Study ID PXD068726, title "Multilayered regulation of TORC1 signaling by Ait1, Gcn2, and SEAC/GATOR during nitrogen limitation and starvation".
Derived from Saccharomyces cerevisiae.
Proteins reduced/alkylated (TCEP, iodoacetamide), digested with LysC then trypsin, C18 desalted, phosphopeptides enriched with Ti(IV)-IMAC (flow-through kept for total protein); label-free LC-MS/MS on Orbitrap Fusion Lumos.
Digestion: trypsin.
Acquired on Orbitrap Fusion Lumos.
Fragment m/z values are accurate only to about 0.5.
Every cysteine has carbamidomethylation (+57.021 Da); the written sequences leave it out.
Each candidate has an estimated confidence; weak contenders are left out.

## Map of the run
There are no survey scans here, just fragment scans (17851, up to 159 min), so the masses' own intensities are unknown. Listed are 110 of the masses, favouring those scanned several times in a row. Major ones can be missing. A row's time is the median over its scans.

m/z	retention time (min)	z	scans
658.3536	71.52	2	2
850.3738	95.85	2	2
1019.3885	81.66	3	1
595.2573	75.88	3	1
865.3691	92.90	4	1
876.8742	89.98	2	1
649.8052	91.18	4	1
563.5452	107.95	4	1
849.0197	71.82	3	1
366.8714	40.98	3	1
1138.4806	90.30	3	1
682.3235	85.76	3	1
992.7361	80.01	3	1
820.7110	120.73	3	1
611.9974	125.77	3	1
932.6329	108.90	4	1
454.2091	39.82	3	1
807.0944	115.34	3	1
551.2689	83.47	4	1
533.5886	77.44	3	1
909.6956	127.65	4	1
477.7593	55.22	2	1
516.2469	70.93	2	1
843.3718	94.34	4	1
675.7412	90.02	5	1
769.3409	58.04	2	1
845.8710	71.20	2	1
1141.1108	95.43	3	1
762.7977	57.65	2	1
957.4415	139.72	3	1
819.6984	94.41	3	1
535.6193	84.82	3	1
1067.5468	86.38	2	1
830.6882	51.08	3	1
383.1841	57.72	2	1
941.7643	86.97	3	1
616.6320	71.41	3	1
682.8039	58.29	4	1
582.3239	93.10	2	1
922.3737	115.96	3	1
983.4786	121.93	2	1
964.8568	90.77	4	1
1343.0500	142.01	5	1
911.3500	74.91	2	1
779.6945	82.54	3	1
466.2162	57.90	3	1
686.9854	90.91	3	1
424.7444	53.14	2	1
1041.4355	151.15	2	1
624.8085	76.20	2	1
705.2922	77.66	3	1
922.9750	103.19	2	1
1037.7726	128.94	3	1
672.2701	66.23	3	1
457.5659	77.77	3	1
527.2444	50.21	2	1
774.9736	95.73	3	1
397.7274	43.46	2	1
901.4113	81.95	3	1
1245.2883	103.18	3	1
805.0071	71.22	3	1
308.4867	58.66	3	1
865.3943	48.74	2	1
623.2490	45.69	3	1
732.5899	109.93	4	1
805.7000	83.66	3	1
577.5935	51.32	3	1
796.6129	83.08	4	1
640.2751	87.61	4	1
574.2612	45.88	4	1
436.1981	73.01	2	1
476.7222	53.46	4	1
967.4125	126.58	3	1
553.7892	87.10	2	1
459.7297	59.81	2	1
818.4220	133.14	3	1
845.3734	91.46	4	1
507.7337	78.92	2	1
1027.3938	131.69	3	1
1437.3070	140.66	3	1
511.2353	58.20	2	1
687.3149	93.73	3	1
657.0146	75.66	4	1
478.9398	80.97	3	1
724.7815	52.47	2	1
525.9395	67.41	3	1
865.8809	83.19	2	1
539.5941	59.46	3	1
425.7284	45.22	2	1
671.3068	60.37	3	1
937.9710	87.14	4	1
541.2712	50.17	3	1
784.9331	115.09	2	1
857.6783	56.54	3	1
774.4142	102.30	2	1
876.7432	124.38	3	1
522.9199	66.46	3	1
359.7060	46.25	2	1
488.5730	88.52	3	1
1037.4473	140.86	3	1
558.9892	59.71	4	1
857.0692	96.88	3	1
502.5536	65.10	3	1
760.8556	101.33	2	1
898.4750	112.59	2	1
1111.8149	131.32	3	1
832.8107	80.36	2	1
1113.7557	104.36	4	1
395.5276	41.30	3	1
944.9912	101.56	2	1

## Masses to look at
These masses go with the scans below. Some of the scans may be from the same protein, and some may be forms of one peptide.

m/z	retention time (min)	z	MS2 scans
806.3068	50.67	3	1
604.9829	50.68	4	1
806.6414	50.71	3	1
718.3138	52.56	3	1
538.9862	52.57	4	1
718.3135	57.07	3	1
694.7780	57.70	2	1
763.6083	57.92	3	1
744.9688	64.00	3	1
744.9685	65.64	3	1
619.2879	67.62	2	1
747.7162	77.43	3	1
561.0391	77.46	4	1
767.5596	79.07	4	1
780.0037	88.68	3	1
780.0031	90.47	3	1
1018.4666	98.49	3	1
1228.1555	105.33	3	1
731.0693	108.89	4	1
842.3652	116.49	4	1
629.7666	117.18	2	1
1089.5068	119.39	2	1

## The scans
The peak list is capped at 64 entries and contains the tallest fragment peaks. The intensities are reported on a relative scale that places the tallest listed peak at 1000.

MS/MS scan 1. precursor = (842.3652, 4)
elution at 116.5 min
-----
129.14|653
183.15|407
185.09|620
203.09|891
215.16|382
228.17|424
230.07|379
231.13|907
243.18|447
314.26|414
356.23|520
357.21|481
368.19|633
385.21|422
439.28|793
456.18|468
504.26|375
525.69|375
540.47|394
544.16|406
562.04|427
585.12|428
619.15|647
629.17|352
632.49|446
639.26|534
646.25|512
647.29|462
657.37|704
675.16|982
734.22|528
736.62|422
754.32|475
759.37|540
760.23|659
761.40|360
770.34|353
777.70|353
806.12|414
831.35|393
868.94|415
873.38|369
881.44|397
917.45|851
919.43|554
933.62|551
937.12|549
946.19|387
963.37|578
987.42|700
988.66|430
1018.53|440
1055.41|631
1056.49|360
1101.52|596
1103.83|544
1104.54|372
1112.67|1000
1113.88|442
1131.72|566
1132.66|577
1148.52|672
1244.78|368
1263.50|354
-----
Call: TETTEIIEIINDEENDDEDGKDNDDNNEK, 99%
Explained peaks:
504.26 y4
619.15 y5
734.22 y6
963.37 y8
1148.52 y10
1263.50 y11
868.94 y15++
933.62 y16++
1055.41 y18++
1112.67 y19++
231.13 b2
917.45 b8
873.38 b15++
129.14 y1-H2O
203.09 a2

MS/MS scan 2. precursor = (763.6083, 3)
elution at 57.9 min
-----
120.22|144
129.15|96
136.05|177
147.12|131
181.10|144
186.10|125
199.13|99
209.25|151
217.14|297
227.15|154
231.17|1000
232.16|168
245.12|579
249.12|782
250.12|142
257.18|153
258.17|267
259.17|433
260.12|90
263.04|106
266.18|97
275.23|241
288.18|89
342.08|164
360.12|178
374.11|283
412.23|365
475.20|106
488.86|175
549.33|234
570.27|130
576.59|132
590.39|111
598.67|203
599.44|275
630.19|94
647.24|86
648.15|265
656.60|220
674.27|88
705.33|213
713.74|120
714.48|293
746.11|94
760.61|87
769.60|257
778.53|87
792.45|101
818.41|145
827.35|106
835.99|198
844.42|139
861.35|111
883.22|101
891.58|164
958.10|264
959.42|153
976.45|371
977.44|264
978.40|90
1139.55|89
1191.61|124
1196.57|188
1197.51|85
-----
Call: EFDEDEDDGYDS[Phospho]NEHHQK, 99%
Explained peaks:
147.12 y1
275.23 y2
412.23 y3
549.33 y4
792.45 y6
959.42 y7
648.15 y10++
705.33 y11++
827.35 y13++
129.15 y1-H2O
257.18 y2-H2O
258.17 y2-NH3
861.35 y7-H3PO4
976.45 y8-H3PO4
1139.55 y9-H3PO4
570.27 y9-H3PO4++
1196.57 y10-H3PO4
778.53 y13-H3PO4++
835.99 y14-H3PO4++
958.10 y16-H3PO4++
259.17 b2-H2O
374.11 b3-H2O
249.12 a2
120.22 immonium F
136.05 immonium Y
977.44 y8-H3PO4 M+1
1197.51 y10-H3PO4 M+1

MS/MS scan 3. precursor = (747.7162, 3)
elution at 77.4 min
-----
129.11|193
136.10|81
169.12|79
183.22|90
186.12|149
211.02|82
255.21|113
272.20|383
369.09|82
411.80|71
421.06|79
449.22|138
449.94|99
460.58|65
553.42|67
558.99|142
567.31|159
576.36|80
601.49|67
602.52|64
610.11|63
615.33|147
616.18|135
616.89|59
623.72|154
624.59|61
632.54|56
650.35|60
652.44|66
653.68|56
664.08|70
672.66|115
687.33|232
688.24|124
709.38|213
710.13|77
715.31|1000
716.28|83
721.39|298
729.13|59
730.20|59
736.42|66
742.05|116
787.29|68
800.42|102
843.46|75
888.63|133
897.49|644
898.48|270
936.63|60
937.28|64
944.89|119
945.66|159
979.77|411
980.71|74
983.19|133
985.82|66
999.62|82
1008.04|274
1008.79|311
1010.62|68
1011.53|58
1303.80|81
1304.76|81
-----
Call: KGS[Phospho]NNSNRPPVIPLGTQEPR, 85%; KGSNNS[Phospho]NRPPVIPLGTQEPR, 15%
Localization is not certain.
Explained peaks (top candidate):
272.20 y2
687.33 y6
800.42 y7
897.49 y8
1010.62 y9
1303.80 y12
652.44 y12++
944.89 y17++
186.12 b2
985.82 b18++
979.77 y18-H3PO4++
1008.04 y19-H3PO4++
169.12 b2-NH3
369.09 b4-H3PO4
650.35 b6-H2O
421.06 b8-H3PO4++
623.72 b12-H3PO4++
729.13 b14-H3PO4++
255.21 b3-H3PO4 or y2-NH3
721.39 b13++ or y13-H2O++
715.31 precursor-H3PO4+++
742.05 precursor-H2O+++
688.24 y6 M+1
898.48 y8 M+1
1304.76 y12 M+1

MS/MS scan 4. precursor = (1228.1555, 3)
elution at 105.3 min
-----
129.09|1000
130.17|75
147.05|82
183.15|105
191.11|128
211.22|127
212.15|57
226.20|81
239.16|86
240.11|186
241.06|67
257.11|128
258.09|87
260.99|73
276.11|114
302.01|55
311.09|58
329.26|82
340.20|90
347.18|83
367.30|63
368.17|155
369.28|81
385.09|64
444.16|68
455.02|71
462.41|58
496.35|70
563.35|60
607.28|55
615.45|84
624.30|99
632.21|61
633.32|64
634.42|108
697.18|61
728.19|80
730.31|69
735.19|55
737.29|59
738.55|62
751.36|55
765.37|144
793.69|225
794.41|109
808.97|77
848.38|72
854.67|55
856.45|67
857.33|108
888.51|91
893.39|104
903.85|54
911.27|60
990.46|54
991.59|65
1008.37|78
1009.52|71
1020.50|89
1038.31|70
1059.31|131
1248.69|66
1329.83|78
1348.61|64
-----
Call: AFKPLESDADKYNDVIEDES[Phospho]DDDNM[Oxidation]S[Phospho]TDEAK, 65%; AFKPLESDADKYNDVIEDES[Phospho]DDDNM[Oxidation]ST[Phospho]DEAK, 10%; AFKPLESDADKY[Phospho]NDVIEDESDDDNM[Oxidation]S[Phospho]TDEAK, 10%
Localization is not certain.
Explained peaks (top candidate):
147.05 y1
563.35 y5
730.31 y6
496.35 y8++
888.51 b8
129.09 y1-H2O
632.21 y6-H3PO4
893.39 y8-H3PO4
1008.37 y9-H3PO4
1348.61 b12-NH3
191.11 a2
329.26 b3-H2O or y3-H2O
347.18 y3 or b3

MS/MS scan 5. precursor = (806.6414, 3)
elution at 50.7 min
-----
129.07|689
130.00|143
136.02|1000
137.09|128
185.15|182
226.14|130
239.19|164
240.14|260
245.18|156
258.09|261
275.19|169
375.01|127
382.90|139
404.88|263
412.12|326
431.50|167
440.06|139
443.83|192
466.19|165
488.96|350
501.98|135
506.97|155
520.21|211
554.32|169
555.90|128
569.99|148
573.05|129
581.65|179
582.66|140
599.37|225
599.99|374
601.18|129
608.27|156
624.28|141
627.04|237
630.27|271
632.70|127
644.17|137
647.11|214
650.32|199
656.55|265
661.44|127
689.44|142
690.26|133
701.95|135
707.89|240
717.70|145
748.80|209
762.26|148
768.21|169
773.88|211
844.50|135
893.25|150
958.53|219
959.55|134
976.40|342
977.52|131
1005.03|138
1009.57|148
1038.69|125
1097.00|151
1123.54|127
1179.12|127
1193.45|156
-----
Call: KEFDEDEDDGYDS[Phospho]NEHHQK as its M+1 isotope, 60%; KEFDEDEDDGY[Phospho]DSNEHHQK as its M+1 isotope, 5%
Localization is not certain.
Explained peaks (top candidate):
275.19 y2
412.12 y3
258.09 b2
520.21 b4
382.90 b6++
893.25 b7
1123.54 b9
129.07 y1-H2O
976.40 y8-H3PO4
488.96 y8-H3PO4++
240.14 b2-H2O
773.88 precursor-H3PO4+++
136.02 immonium Y
977.52 y8-H3PO4 M+1

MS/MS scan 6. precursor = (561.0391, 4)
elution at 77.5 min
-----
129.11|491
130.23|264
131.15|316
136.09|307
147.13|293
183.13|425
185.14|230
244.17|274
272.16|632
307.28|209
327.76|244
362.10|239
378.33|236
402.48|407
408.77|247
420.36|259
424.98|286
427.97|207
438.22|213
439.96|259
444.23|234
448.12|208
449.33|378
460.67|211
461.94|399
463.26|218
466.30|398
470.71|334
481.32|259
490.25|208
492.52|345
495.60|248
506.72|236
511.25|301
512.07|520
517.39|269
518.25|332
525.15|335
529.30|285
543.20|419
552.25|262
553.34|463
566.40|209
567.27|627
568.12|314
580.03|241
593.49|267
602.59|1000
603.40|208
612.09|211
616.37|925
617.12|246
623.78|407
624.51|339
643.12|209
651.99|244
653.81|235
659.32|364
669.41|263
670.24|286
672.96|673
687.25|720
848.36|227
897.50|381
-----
The same neutral mass as scan 3, in a different charge state and at about the same time. The peaks in common include scan 3's y2, y6 and y8.
Call: KGS[Phospho]NNSNRPPVIPLGTQEPR, 80%; KGSNNS[Phospho]NRPPVIPLGTQEPR, 15%
Localization is not certain.
Explained peaks (top candidate):
272.16 y2
529.30 y4
687.25 y6
897.50 y8
616.37 b11++
672.96 b12++
669.41 y6-H2O
670.24 y6-NH3
185.14 b4-H3PO4++
623.78 b12-H3PO4++
518.25 b9++ or b10-H3PO4++

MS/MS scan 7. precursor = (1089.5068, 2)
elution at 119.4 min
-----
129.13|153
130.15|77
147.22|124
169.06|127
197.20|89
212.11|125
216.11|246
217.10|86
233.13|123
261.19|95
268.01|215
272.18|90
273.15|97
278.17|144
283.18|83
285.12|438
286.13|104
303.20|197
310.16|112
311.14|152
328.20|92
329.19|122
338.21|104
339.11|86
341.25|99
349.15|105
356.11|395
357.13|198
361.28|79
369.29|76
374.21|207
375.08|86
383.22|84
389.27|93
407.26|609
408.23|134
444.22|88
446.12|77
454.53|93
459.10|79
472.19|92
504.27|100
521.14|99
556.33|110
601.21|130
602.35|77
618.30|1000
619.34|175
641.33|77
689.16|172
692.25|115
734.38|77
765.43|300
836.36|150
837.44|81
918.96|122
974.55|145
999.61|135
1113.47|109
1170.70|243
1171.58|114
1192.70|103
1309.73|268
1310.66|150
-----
Call: TNSAISQS[Phospho]PVNYAFPNPYK, 85%; TNSAIS[Phospho]QSPVNYAFPNPYK, 10%
Localization is not certain.
Explained peaks (top candidate):
147.22 y1
310.16 y2
407.26 y3
618.30 y5
765.43 y6
836.36 y7
999.61 y8
1113.47 y9
1309.73 y11
216.11 b2
303.20 b3
374.21 b4
129.13 y1-H2O
389.27 y3-H2O
504.27 y4-NH3
285.12 b3-H2O
356.11 b4-H2O
556.33 b6-H2O
408.23 y3 M+1
619.34 y5 M+1
837.44 y7 M+1
1310.66 y11 M+1

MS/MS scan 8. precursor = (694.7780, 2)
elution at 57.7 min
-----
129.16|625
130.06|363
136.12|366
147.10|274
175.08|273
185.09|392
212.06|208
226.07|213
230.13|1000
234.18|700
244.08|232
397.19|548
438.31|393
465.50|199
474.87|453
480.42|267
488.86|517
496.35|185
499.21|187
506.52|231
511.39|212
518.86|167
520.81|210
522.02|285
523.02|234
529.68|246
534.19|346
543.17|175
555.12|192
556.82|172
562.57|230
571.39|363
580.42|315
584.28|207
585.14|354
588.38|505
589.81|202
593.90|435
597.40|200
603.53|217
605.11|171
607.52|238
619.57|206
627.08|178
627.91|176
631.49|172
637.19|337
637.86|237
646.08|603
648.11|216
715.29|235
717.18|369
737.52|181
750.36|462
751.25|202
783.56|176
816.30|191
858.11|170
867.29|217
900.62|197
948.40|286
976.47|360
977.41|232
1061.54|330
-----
Call: DNLS[Phospho]ESEHYSK, 95%
Explained peaks:
147.10 y1
234.18 y2
397.19 y3
534.19 y4
750.36 y6
580.42 y9++
637.19 y10++
230.13 b2
129.16 y1-H2O
948.40 y8-H3PO4
474.87 y8-H3PO4++
1061.54 y9-H3PO4
588.38 y10-H3PO4++
212.06 b2-H2O
646.08 precursor-H3PO4++
136.12 immonium Y
751.25 y6 M+1

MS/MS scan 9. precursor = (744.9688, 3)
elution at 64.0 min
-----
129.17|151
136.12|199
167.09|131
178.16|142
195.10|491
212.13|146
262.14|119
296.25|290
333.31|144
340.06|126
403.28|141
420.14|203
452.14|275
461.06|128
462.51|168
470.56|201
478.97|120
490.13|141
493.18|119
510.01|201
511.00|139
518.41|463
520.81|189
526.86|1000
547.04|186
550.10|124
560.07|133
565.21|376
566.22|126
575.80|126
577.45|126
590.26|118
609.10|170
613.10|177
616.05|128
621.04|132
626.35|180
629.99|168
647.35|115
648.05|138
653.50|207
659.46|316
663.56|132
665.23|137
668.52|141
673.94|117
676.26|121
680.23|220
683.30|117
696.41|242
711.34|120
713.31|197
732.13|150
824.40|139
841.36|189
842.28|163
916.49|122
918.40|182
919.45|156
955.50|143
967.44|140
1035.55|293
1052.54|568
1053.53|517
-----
Call: GHTSS[Phospho]IS[Phospho]SYTPNQNEHASR, 15%; GHTSS[Phospho]ISS[Phospho]YTPNQNEHASR, 15%; GHTSS[Phospho]ISSYT[Phospho]PNQNEHASR, 15%; GHTS[Phospho]SISS[Phospho]YTPNQNEHASR, 10%
Localization is not certain.
Explained peaks (top candidate):
262.14 y2
333.31 y3
713.31 y6
841.36 y7
955.50 y8
1052.54 y9
526.86 y9++
577.45 y10++
195.10 b2
296.25 b3
550.10 b5
824.40 y7-NH3
565.21 b6-H3PO4
167.09 a2 or y3++
452.14 b5-H3PO4 or y4-H2O
136.12 immonium Y
566.22 b6-H3PO4 M+1

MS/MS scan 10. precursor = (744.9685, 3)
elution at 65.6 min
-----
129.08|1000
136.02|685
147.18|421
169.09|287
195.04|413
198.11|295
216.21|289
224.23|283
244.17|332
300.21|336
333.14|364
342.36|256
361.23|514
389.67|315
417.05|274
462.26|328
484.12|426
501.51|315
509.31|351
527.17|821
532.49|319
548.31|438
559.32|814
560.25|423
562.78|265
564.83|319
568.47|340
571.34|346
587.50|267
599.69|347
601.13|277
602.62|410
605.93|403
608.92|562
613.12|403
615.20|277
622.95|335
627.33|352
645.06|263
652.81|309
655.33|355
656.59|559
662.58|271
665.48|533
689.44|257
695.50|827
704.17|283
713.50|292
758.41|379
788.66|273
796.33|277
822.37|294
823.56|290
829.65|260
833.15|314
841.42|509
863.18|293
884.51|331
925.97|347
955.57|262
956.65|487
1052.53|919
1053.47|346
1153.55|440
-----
Call: GHT[Phospho]S[Phospho]SISSYTPNQNEHASR, 10%; GHTS[Phospho]S[Phospho]ISSYTPNQNEHASR, 10%; GHT[Phospho]SS[Phospho]ISSYTPNQNEHASR, 10%; GHTSS[Phospho]IS[Phospho]SYTPNQNEHASR, 10%
Localization is not certain.
Explained peaks (top candidate):
333.14 y3
300.21 y5++
713.50 y6
841.42 y7
955.57 y8
1052.53 y9
527.17 y9++
1153.55 y10
195.04 b2
136.02 immonium Y
1053.47 y9 M+1

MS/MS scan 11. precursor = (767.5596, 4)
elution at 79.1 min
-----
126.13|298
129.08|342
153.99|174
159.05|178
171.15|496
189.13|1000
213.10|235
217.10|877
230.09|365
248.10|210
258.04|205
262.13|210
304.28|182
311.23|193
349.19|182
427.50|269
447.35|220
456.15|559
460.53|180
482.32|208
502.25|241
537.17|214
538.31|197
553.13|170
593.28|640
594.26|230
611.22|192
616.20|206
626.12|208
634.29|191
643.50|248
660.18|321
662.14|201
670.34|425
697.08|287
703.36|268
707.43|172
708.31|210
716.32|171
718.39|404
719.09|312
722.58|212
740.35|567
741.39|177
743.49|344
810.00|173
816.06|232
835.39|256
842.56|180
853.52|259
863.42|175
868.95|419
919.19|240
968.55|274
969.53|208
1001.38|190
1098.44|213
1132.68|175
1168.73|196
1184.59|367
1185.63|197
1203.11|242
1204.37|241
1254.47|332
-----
Call: SESCTAADERS[Phospho]YSEETSEDIFHGHDK, 40%; SESCT[Phospho]AADERSYSEETSEDIFHGHDK, 20%; SES[Phospho]CTAADERSYSEETSEDIFHGHDK, 10%; SESCTAADERSYS[Phospho]EETSEDIFHGHDK, 10%
Localization is not certain.
Explained peaks (top candidate):
262.13 y2
456.15 y4
593.28 y5
740.35 y6
853.52 y7
427.50 y7++
968.55 y8
1184.59 y10
643.50 y11++
816.06 y14++
868.95 y22+++
217.10 b2
304.28 b3
707.43 b7
129.08 y1-H2O
1203.11 y21-H3PO4++
670.34 b12-H3PO4++
1001.38 b18-H3PO4++
189.13 a2
537.17 a5
835.39 y7-H2O or y21+++
743.49 precursor-H3PO4++++
594.26 y5 M+1
741.39 y6 M+1
969.53 y8 M+1
1185.63 y10 M+1

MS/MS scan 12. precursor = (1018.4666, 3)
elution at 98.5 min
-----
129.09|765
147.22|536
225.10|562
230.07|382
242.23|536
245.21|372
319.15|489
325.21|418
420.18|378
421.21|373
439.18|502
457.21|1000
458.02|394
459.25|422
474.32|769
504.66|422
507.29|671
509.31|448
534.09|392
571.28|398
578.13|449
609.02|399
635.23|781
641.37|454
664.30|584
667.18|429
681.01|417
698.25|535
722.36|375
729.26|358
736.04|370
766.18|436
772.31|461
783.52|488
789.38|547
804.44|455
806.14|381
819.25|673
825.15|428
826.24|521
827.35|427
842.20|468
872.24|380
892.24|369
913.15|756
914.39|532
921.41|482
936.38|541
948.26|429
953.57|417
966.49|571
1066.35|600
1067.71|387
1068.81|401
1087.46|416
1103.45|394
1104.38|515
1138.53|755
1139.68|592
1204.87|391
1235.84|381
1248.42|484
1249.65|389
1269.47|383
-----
Call: KGSSNPPSASSSNNNFLQATFS[Phospho]NGASTATK as its M+1 isotope, 25%; KGSSNPPSASS[Phospho]SNNNFLQATFSN[Deamidated]GASTATK, 15%; KGSSNPPSAS[Phospho]SSNNNFLQATFSNGASTATK as its M+1 isotope, 10%; KGSSNPPSASSSNNNFLQAT[Phospho]FSNGASTATK as its M+1 isotope, 10%
Explained peaks (top candidate):
147.22 y1
319.15 y3
420.18 y4
507.29 y5
578.13 y6
635.23 y7
474.32 b5
571.28 b6
826.24 b9
1087.46 b12
1068.81 b21++
129.09 y1-H2O
1103.45 b22-H3PO4++
245.21 a3
457.21 b10++ or b5-NH3

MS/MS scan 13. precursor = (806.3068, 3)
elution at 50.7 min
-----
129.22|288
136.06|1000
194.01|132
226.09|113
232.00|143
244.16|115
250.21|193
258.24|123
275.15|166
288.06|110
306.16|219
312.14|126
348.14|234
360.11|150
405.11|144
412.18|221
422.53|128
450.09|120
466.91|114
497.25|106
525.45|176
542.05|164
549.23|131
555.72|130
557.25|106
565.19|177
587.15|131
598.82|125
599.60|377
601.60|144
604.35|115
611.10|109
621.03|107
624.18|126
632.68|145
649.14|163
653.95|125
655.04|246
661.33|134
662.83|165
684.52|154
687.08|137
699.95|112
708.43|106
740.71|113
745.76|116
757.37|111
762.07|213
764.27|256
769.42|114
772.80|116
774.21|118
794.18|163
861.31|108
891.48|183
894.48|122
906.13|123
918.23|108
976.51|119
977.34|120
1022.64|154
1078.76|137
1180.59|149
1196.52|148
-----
Compared with scan 2, the neutral mass is about 128.10 Da heavier. The peaks in common include scan 2's y2, y3 and y4.
Call: KEFDEDEDDGYDS[Phospho]NEHHQK, 98%
Explained peaks:
275.15 y2
412.18 y3
549.23 y4
405.11 b3
764.27 b6
1196.52 y10-H3PO4
598.82 y10-H3PO4++
861.31 y7-H3PO4 or b14-H2O++
136.06 immonium Y

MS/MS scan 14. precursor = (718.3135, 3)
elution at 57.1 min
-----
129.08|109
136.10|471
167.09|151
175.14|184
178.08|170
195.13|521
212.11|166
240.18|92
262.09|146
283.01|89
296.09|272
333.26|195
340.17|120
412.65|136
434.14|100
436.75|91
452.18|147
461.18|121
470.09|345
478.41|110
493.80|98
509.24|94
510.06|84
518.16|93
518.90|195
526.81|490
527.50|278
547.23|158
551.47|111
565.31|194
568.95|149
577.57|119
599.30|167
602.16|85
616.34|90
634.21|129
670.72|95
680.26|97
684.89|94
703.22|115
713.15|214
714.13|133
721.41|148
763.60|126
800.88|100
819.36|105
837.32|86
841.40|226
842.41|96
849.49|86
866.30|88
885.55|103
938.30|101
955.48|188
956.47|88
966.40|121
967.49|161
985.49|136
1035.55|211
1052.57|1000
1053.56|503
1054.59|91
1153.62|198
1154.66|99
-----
Call: GHTSS[Phospho]ISSYTPNQNEHASR, 50%; GHTS[Phospho]SISSYTPNQNEHASR, 30%; GHTSSISS[Phospho]YTPNQNEHASR, 5%
Localization is not certain.
Explained peaks (top candidate):
175.14 y1
262.09 y2
333.26 y3
470.09 y4
599.30 y5
841.40 y7
955.48 y8
478.41 y8++
1052.57 y9
526.81 y9++
1153.62 y10
577.57 y10++
195.13 b2
296.09 b3
837.32 b8
551.47 b10++
565.31 b6-H3PO4
819.36 b8-H2O
167.09 a2 or y3++
136.10 immonium Y
956.47 y8 M+1
1053.56 y9 M+1
1154.66 y10 M+1

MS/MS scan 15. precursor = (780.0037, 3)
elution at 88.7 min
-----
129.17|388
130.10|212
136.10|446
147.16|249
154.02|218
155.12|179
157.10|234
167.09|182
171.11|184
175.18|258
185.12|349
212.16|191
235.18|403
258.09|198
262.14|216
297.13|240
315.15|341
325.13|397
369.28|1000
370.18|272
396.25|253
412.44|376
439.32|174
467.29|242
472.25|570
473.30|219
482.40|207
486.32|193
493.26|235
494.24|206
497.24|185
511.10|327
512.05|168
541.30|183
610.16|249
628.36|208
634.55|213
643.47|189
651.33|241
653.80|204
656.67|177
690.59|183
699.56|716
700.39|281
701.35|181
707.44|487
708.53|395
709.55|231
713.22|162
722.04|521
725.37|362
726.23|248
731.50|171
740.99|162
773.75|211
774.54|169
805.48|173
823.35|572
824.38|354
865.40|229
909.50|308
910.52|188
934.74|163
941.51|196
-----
Call: TS[Phospho]PSPTGPNPNNSPSPSS[Phospho]PISR, 60%; TSPS[Phospho]PTGPNPNNSPSPSS[Phospho]PISR, 20%
Localization is not certain.
Explained peaks (top candidate):
175.18 y1
262.14 y2
472.25 y4
823.35 y7
412.44 y7++
651.33 b6
157.10 y1-H2O
541.30 y5-H3PO4
628.36 y6-H3PO4
725.37 y7-H3PO4
909.50 y9-H3PO4
171.11 b2-H3PO4
707.44 b8-H3PO4
805.48 b8 or y7-H2O
473.30 y4 M+1
824.38 y7 M+1

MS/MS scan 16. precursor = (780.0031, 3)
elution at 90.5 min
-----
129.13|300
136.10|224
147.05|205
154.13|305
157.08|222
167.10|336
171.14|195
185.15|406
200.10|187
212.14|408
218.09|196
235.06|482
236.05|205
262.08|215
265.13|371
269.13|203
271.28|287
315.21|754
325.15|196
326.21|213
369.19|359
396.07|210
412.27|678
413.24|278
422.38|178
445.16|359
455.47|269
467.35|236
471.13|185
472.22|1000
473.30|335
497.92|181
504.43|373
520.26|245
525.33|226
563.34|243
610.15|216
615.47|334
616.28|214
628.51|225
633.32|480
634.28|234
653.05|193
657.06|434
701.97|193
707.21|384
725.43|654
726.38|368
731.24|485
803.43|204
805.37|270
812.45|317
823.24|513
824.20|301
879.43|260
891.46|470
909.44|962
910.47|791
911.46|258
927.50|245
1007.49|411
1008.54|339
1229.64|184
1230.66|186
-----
Call: TS[Phospho]PSPTGPNPNNSPSPSS[Phospho]PISR, 55%; TSPS[Phospho]PTGPNPNNSPSPSS[Phospho]PISR, 15%; TS[Phospho]PSPTGPNPNNSPSPS[Phospho]SPISR, 5%
Localization is not certain.
Explained peaks (top candidate):
262.08 y2
472.22 y4
726.38 y6
412.27 y7++
910.47 y8
1007.49 y9
504.43 y9++
269.13 b2
326.21 b6++
805.37 b8
157.08 y1-H2O
271.28 y5-H3PO4++
725.43 y7-H3PO4
812.45 y8-H3PO4
909.44 y9-H3PO4
653.05 y12-H2O++
171.14 b2-H3PO4
473.30 y4 M+1
911.46 y8 M+1

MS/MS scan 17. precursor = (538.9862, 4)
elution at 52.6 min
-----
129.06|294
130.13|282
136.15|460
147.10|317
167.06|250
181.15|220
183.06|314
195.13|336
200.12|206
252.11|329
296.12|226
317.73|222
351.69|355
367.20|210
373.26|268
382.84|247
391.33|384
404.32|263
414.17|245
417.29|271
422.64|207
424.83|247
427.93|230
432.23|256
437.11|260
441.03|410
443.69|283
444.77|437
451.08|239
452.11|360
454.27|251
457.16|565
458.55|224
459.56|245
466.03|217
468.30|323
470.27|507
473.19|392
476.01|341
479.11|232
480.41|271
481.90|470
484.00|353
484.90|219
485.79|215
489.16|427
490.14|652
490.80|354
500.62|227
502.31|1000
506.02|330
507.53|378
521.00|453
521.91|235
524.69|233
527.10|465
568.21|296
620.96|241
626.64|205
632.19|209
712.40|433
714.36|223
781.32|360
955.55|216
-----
Call: GHTS[Phospho]SISSYTPNQNEHASR, 25%; GHTSSISSYT[Phospho]PNQNEHASR, 25%; GHTSS[Phospho]ISSYTPNQNEHASR, 15%; GHTSSISSY[Phospho]TPNQNEHASR, 15%
Localization is not certain.
Explained peaks (top candidate):
470.27 y4
955.55 y8
527.10 y9++
351.69 y9+++
195.13 b2
296.12 b3
500.62 b9++
183.06 b4-H3PO4++
502.31 b10-H3PO4++
167.06 a2 or y3++
452.11 b5-H3PO4 or b9-H3PO4++
136.15 immonium Y

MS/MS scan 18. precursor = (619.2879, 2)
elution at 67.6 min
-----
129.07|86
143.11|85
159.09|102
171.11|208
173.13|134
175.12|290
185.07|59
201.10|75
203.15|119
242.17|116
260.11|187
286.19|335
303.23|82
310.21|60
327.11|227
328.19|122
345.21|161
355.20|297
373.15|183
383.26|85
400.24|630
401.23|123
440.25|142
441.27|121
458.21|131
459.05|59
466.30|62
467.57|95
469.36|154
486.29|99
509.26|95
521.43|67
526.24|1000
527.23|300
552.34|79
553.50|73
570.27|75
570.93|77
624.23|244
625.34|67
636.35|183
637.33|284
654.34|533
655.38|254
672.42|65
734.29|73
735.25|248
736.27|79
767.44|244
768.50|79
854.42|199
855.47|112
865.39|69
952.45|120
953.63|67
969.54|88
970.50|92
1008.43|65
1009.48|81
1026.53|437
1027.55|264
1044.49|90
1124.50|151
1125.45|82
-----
Call: IGDSLQGS[Phospho]PQR, 99%
Explained peaks:
175.12 y1
303.23 y2
400.24 y3
624.23 y5
865.39 y7
952.45 y8
1124.50 y10
171.11 b2
286.19 b3
373.15 b4
486.29 b5
383.26 y3-NH3
526.24 y5-H3PO4
654.34 y6-H3PO4
734.29 y6-H2O
735.25 y6-NH3
767.44 y7-H3PO4
854.42 y8-H3PO4
969.54 y9-H3PO4
1026.53 y10-H3PO4
355.20 b4-H2O
143.11 a2
345.21 a4
401.23 y3 M+1
527.23 y5-H3PO4 M+1
625.34 y5 M+1
655.38 y6-H3PO4 M+1
736.27 y6-NH3 M+1
768.50 y7-H3PO4 M+1
855.47 y8-H3PO4 M+1
953.63 y8 M+1
1027.55 y10-H3PO4 M+1
1125.45 y10 M+1

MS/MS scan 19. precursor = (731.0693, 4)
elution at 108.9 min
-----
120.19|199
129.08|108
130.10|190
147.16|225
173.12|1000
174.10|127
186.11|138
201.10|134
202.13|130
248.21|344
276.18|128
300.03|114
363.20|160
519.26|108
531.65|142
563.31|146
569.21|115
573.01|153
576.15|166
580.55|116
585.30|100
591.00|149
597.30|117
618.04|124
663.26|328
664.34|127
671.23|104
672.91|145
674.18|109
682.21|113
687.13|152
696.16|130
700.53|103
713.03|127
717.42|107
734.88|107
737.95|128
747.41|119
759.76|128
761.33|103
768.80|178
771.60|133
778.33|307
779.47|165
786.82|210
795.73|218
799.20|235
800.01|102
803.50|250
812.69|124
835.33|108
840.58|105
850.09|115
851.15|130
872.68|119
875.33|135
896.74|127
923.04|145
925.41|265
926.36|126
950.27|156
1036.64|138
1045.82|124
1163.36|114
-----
Call: SLTES[Phospho]PHGDDRDISMFQFDSNVDTK, 75%; SLTESPHGDDRDIS[Phospho]MFQFDSNVDTK, 10%; SLT[Phospho]ESPHGDDRDISMFQFDSNVDTK, 10%
Localization is not certain.
Explained peaks (top candidate):
147.16 y1
248.21 y2
363.20 y3
576.15 y5
663.26 y6
778.33 y7
925.41 y8
1045.82 y18++
201.10 b2
795.73 b14++
129.08 y1-H2O
130.10 y1-NH3
761.33 y7-NH3
597.30 b6-H3PO4
812.69 b15-H3PO4++
173.12 a2
120.19 immonium F
664.34 y6 M+1
779.47 y7 M+1
926.36 y8 M+1

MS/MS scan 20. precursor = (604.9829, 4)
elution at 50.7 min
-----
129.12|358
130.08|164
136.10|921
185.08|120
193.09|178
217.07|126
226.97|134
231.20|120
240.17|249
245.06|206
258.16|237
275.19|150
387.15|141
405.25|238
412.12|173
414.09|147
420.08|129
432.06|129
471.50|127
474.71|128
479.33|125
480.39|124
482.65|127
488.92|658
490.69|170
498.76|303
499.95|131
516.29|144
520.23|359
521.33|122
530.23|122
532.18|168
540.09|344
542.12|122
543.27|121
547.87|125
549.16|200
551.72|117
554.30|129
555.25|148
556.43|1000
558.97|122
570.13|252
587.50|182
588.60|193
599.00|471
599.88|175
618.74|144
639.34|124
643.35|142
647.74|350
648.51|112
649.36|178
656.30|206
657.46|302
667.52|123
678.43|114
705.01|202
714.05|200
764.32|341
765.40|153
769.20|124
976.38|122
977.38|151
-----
The same neutral mass as scan 13, at another charge and at about the same time. Recurring here: scan 13's b3, b6, y2, y3 and y4.
Call: KEFDEDEDDGYDS[Phospho]NEHHQK, 99%
Explained peaks:
275.19 y2
412.12 y3
549.16 y4
678.43 y5
647.74 y10++
258.16 b2
405.25 b3
520.23 b4
649.36 b5
764.32 b6
129.12 y1-H2O
976.38 y8-H3PO4
488.92 y8-H3PO4++
599.00 y10-H3PO4++
656.30 y11-H3PO4++
240.17 b2-H2O
136.10 immonium Y
521.33 b4 M+1
765.40 b6 M+1

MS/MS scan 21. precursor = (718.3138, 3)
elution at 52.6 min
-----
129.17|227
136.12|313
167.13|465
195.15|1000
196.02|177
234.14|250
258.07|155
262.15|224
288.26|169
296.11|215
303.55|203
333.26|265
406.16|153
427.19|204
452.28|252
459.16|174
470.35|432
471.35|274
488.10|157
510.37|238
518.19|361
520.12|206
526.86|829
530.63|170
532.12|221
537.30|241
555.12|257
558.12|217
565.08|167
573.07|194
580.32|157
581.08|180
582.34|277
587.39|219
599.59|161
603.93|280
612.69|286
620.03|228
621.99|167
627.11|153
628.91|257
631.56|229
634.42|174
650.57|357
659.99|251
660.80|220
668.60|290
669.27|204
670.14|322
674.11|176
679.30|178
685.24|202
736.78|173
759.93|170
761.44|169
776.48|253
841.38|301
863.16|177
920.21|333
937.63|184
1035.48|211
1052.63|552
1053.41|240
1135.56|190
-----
Call: GHTSSISSYT[Phospho]PNQNEHASR, 75%; GHTSSISS[Phospho]YTPNQNEHASR, 10%; GHTSSIS[Phospho]SYTPNQNEHASR, 5%
Localization is not certain.
Explained peaks (top candidate):
262.15 y2
333.26 y3
470.35 y4
841.38 y7
1052.63 y9
526.86 y9++
195.15 b2
296.11 b3
670.14 b7
631.56 b17+++
582.34 y5-NH3
1135.56 y10-H3PO4
167.13 a2
599.59 y5 or b11++
136.12 immonium Y

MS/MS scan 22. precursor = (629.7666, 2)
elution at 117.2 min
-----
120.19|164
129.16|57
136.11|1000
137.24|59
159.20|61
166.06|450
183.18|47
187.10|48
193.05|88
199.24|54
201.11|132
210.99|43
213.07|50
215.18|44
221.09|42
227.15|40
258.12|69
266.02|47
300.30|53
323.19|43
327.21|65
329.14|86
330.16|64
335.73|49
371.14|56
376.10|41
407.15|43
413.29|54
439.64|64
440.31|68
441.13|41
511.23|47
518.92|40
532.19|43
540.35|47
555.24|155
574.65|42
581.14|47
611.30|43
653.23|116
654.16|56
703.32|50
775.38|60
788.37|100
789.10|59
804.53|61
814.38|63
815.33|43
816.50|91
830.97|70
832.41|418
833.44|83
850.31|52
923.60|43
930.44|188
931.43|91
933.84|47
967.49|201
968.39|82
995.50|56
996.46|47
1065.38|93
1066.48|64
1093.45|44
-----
Call: RTS[Phospho]LDYGGYF, 90%; RT[Phospho]SLDYGGYF, 10%
Localization is not certain.
Explained peaks (top candidate):
166.06 y1
329.14 y2
258.12 b2
653.23 b5
930.44 b8
1093.45 b9
703.32 y6-H2O
327.21 b3-H3PO4
407.15 b3-H2O
440.31 b4-H3PO4
555.24 b5-H3PO4
775.38 b7-H3PO4
832.41 b8-H3PO4
995.50 b9-H3PO4
129.16 a1
788.37 a6
1065.38 a9
120.19 immonium F
136.11 immonium Y
654.16 b5 M+1
833.44 b8-H3PO4 M+1
931.43 b8 M+1

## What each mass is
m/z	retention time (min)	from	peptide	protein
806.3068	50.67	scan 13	KEFDEDEDDGYDS[Phospho]NEHHQK	SIW14
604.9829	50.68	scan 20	KEFDEDEDDGYDS[Phospho]NEHHQK	SIW14
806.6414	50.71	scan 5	KEFDEDEDDGYDS[Phospho]NEHHQK as its M+1 isotope (uncertain)	SIW14, if the peptide is right
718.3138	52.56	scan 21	GHTSSISSYT[Phospho]PNQNEHASR (site uncertain)	SEC16
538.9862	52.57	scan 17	GHTS[Phospho]SISSYTPNQNEHASR (site uncertain)	SEC16
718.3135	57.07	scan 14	GHTSS[Phospho]ISSYTPNQNEHASR (site uncertain)	SEC16
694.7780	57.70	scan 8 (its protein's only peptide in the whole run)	DNLS[Phospho]ESEHYSK	LAM1 (rests on one peptide)
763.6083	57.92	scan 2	EFDEDEDDGYDS[Phospho]NEHHQK	SIW14
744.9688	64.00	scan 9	GHTSS[Phospho]IS[Phospho]SYTPNQNEHASR (only a guess)	SEC16, if the peptide is right
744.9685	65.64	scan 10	GHT[Phospho]S[Phospho]SISSYTPNQNEHASR (only a guess)	SEC16, if the peptide is right
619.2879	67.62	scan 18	IGDSLQGS[Phospho]PQR	SEC16
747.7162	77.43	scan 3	KGS[Phospho]NNSNRPPVIPLGTQEPR (site uncertain)	SEC16
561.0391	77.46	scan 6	KGS[Phospho]NNSNRPPVIPLGTQEPR (site uncertain)	SEC16
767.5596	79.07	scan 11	SESCTAADERS[Phospho]YSEETSEDIFHGHDK (site uncertain)	SEC16
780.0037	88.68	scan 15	TS[Phospho]PSPTGPNPNNSPSPSS[Phospho]PISR (uncertain)	SEC16, if the peptide is right
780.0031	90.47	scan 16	TS[Phospho]PSPTGPNPNNSPSPSS[Phospho]PISR (uncertain)	SEC16, if the peptide is right
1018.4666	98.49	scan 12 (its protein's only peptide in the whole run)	KGSSNPPSASSSNNNFLQATFS[Phospho]NGASTATK as its M+1 isotope (only a guess)	BUL2, if the peptide is right (rests on one peptide)
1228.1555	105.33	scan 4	AFKPLESDADKYNDVIEDES[Phospho]DDDNM[Oxidation]S[Phospho]TDEAK (site uncertain)	SEC16
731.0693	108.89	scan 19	SLTES[Phospho]PHGDDRDISMFQFDSNVDTK (site uncertain)	TAF3
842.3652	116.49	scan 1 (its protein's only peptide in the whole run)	TETTEIIEIINDEENDDEDGKDNDDNNEK	ILM1 (rests on one peptide)
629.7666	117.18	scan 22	RTS[Phospho]LDYGGYF (site uncertain)	TAF3
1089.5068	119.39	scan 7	TNSAISQS[Phospho]PVNYAFPNPYK (site uncertain)	SEC16

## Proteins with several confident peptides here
- Scans 2, 13 and 20: 2 peptides of Inositol diphosphatase SIW14 (SIW14, P53965). These scans cover residues 82-100 of its 281 residues. Scan 5 may belong here too.
- Scans 3, 4, 6, 7, 11, 14, 17, 18 and 21: 6 peptides of COPII coat assembly protein SEC16 (SEC16, P48415). These scans cover residues 358-383, 676-695, 699-717, 837-855, 1508-1518 and 1967-1997 of its 2195 residues. Scans 9, 10, 15 and 16 may belong here too.
- Scans 19 and 22: 2 peptides of Transcription initiation factor TFIID subunit 3 (TAF3, Q12297). These scans cover residues 306-330 and 344-353 of its 353 residues.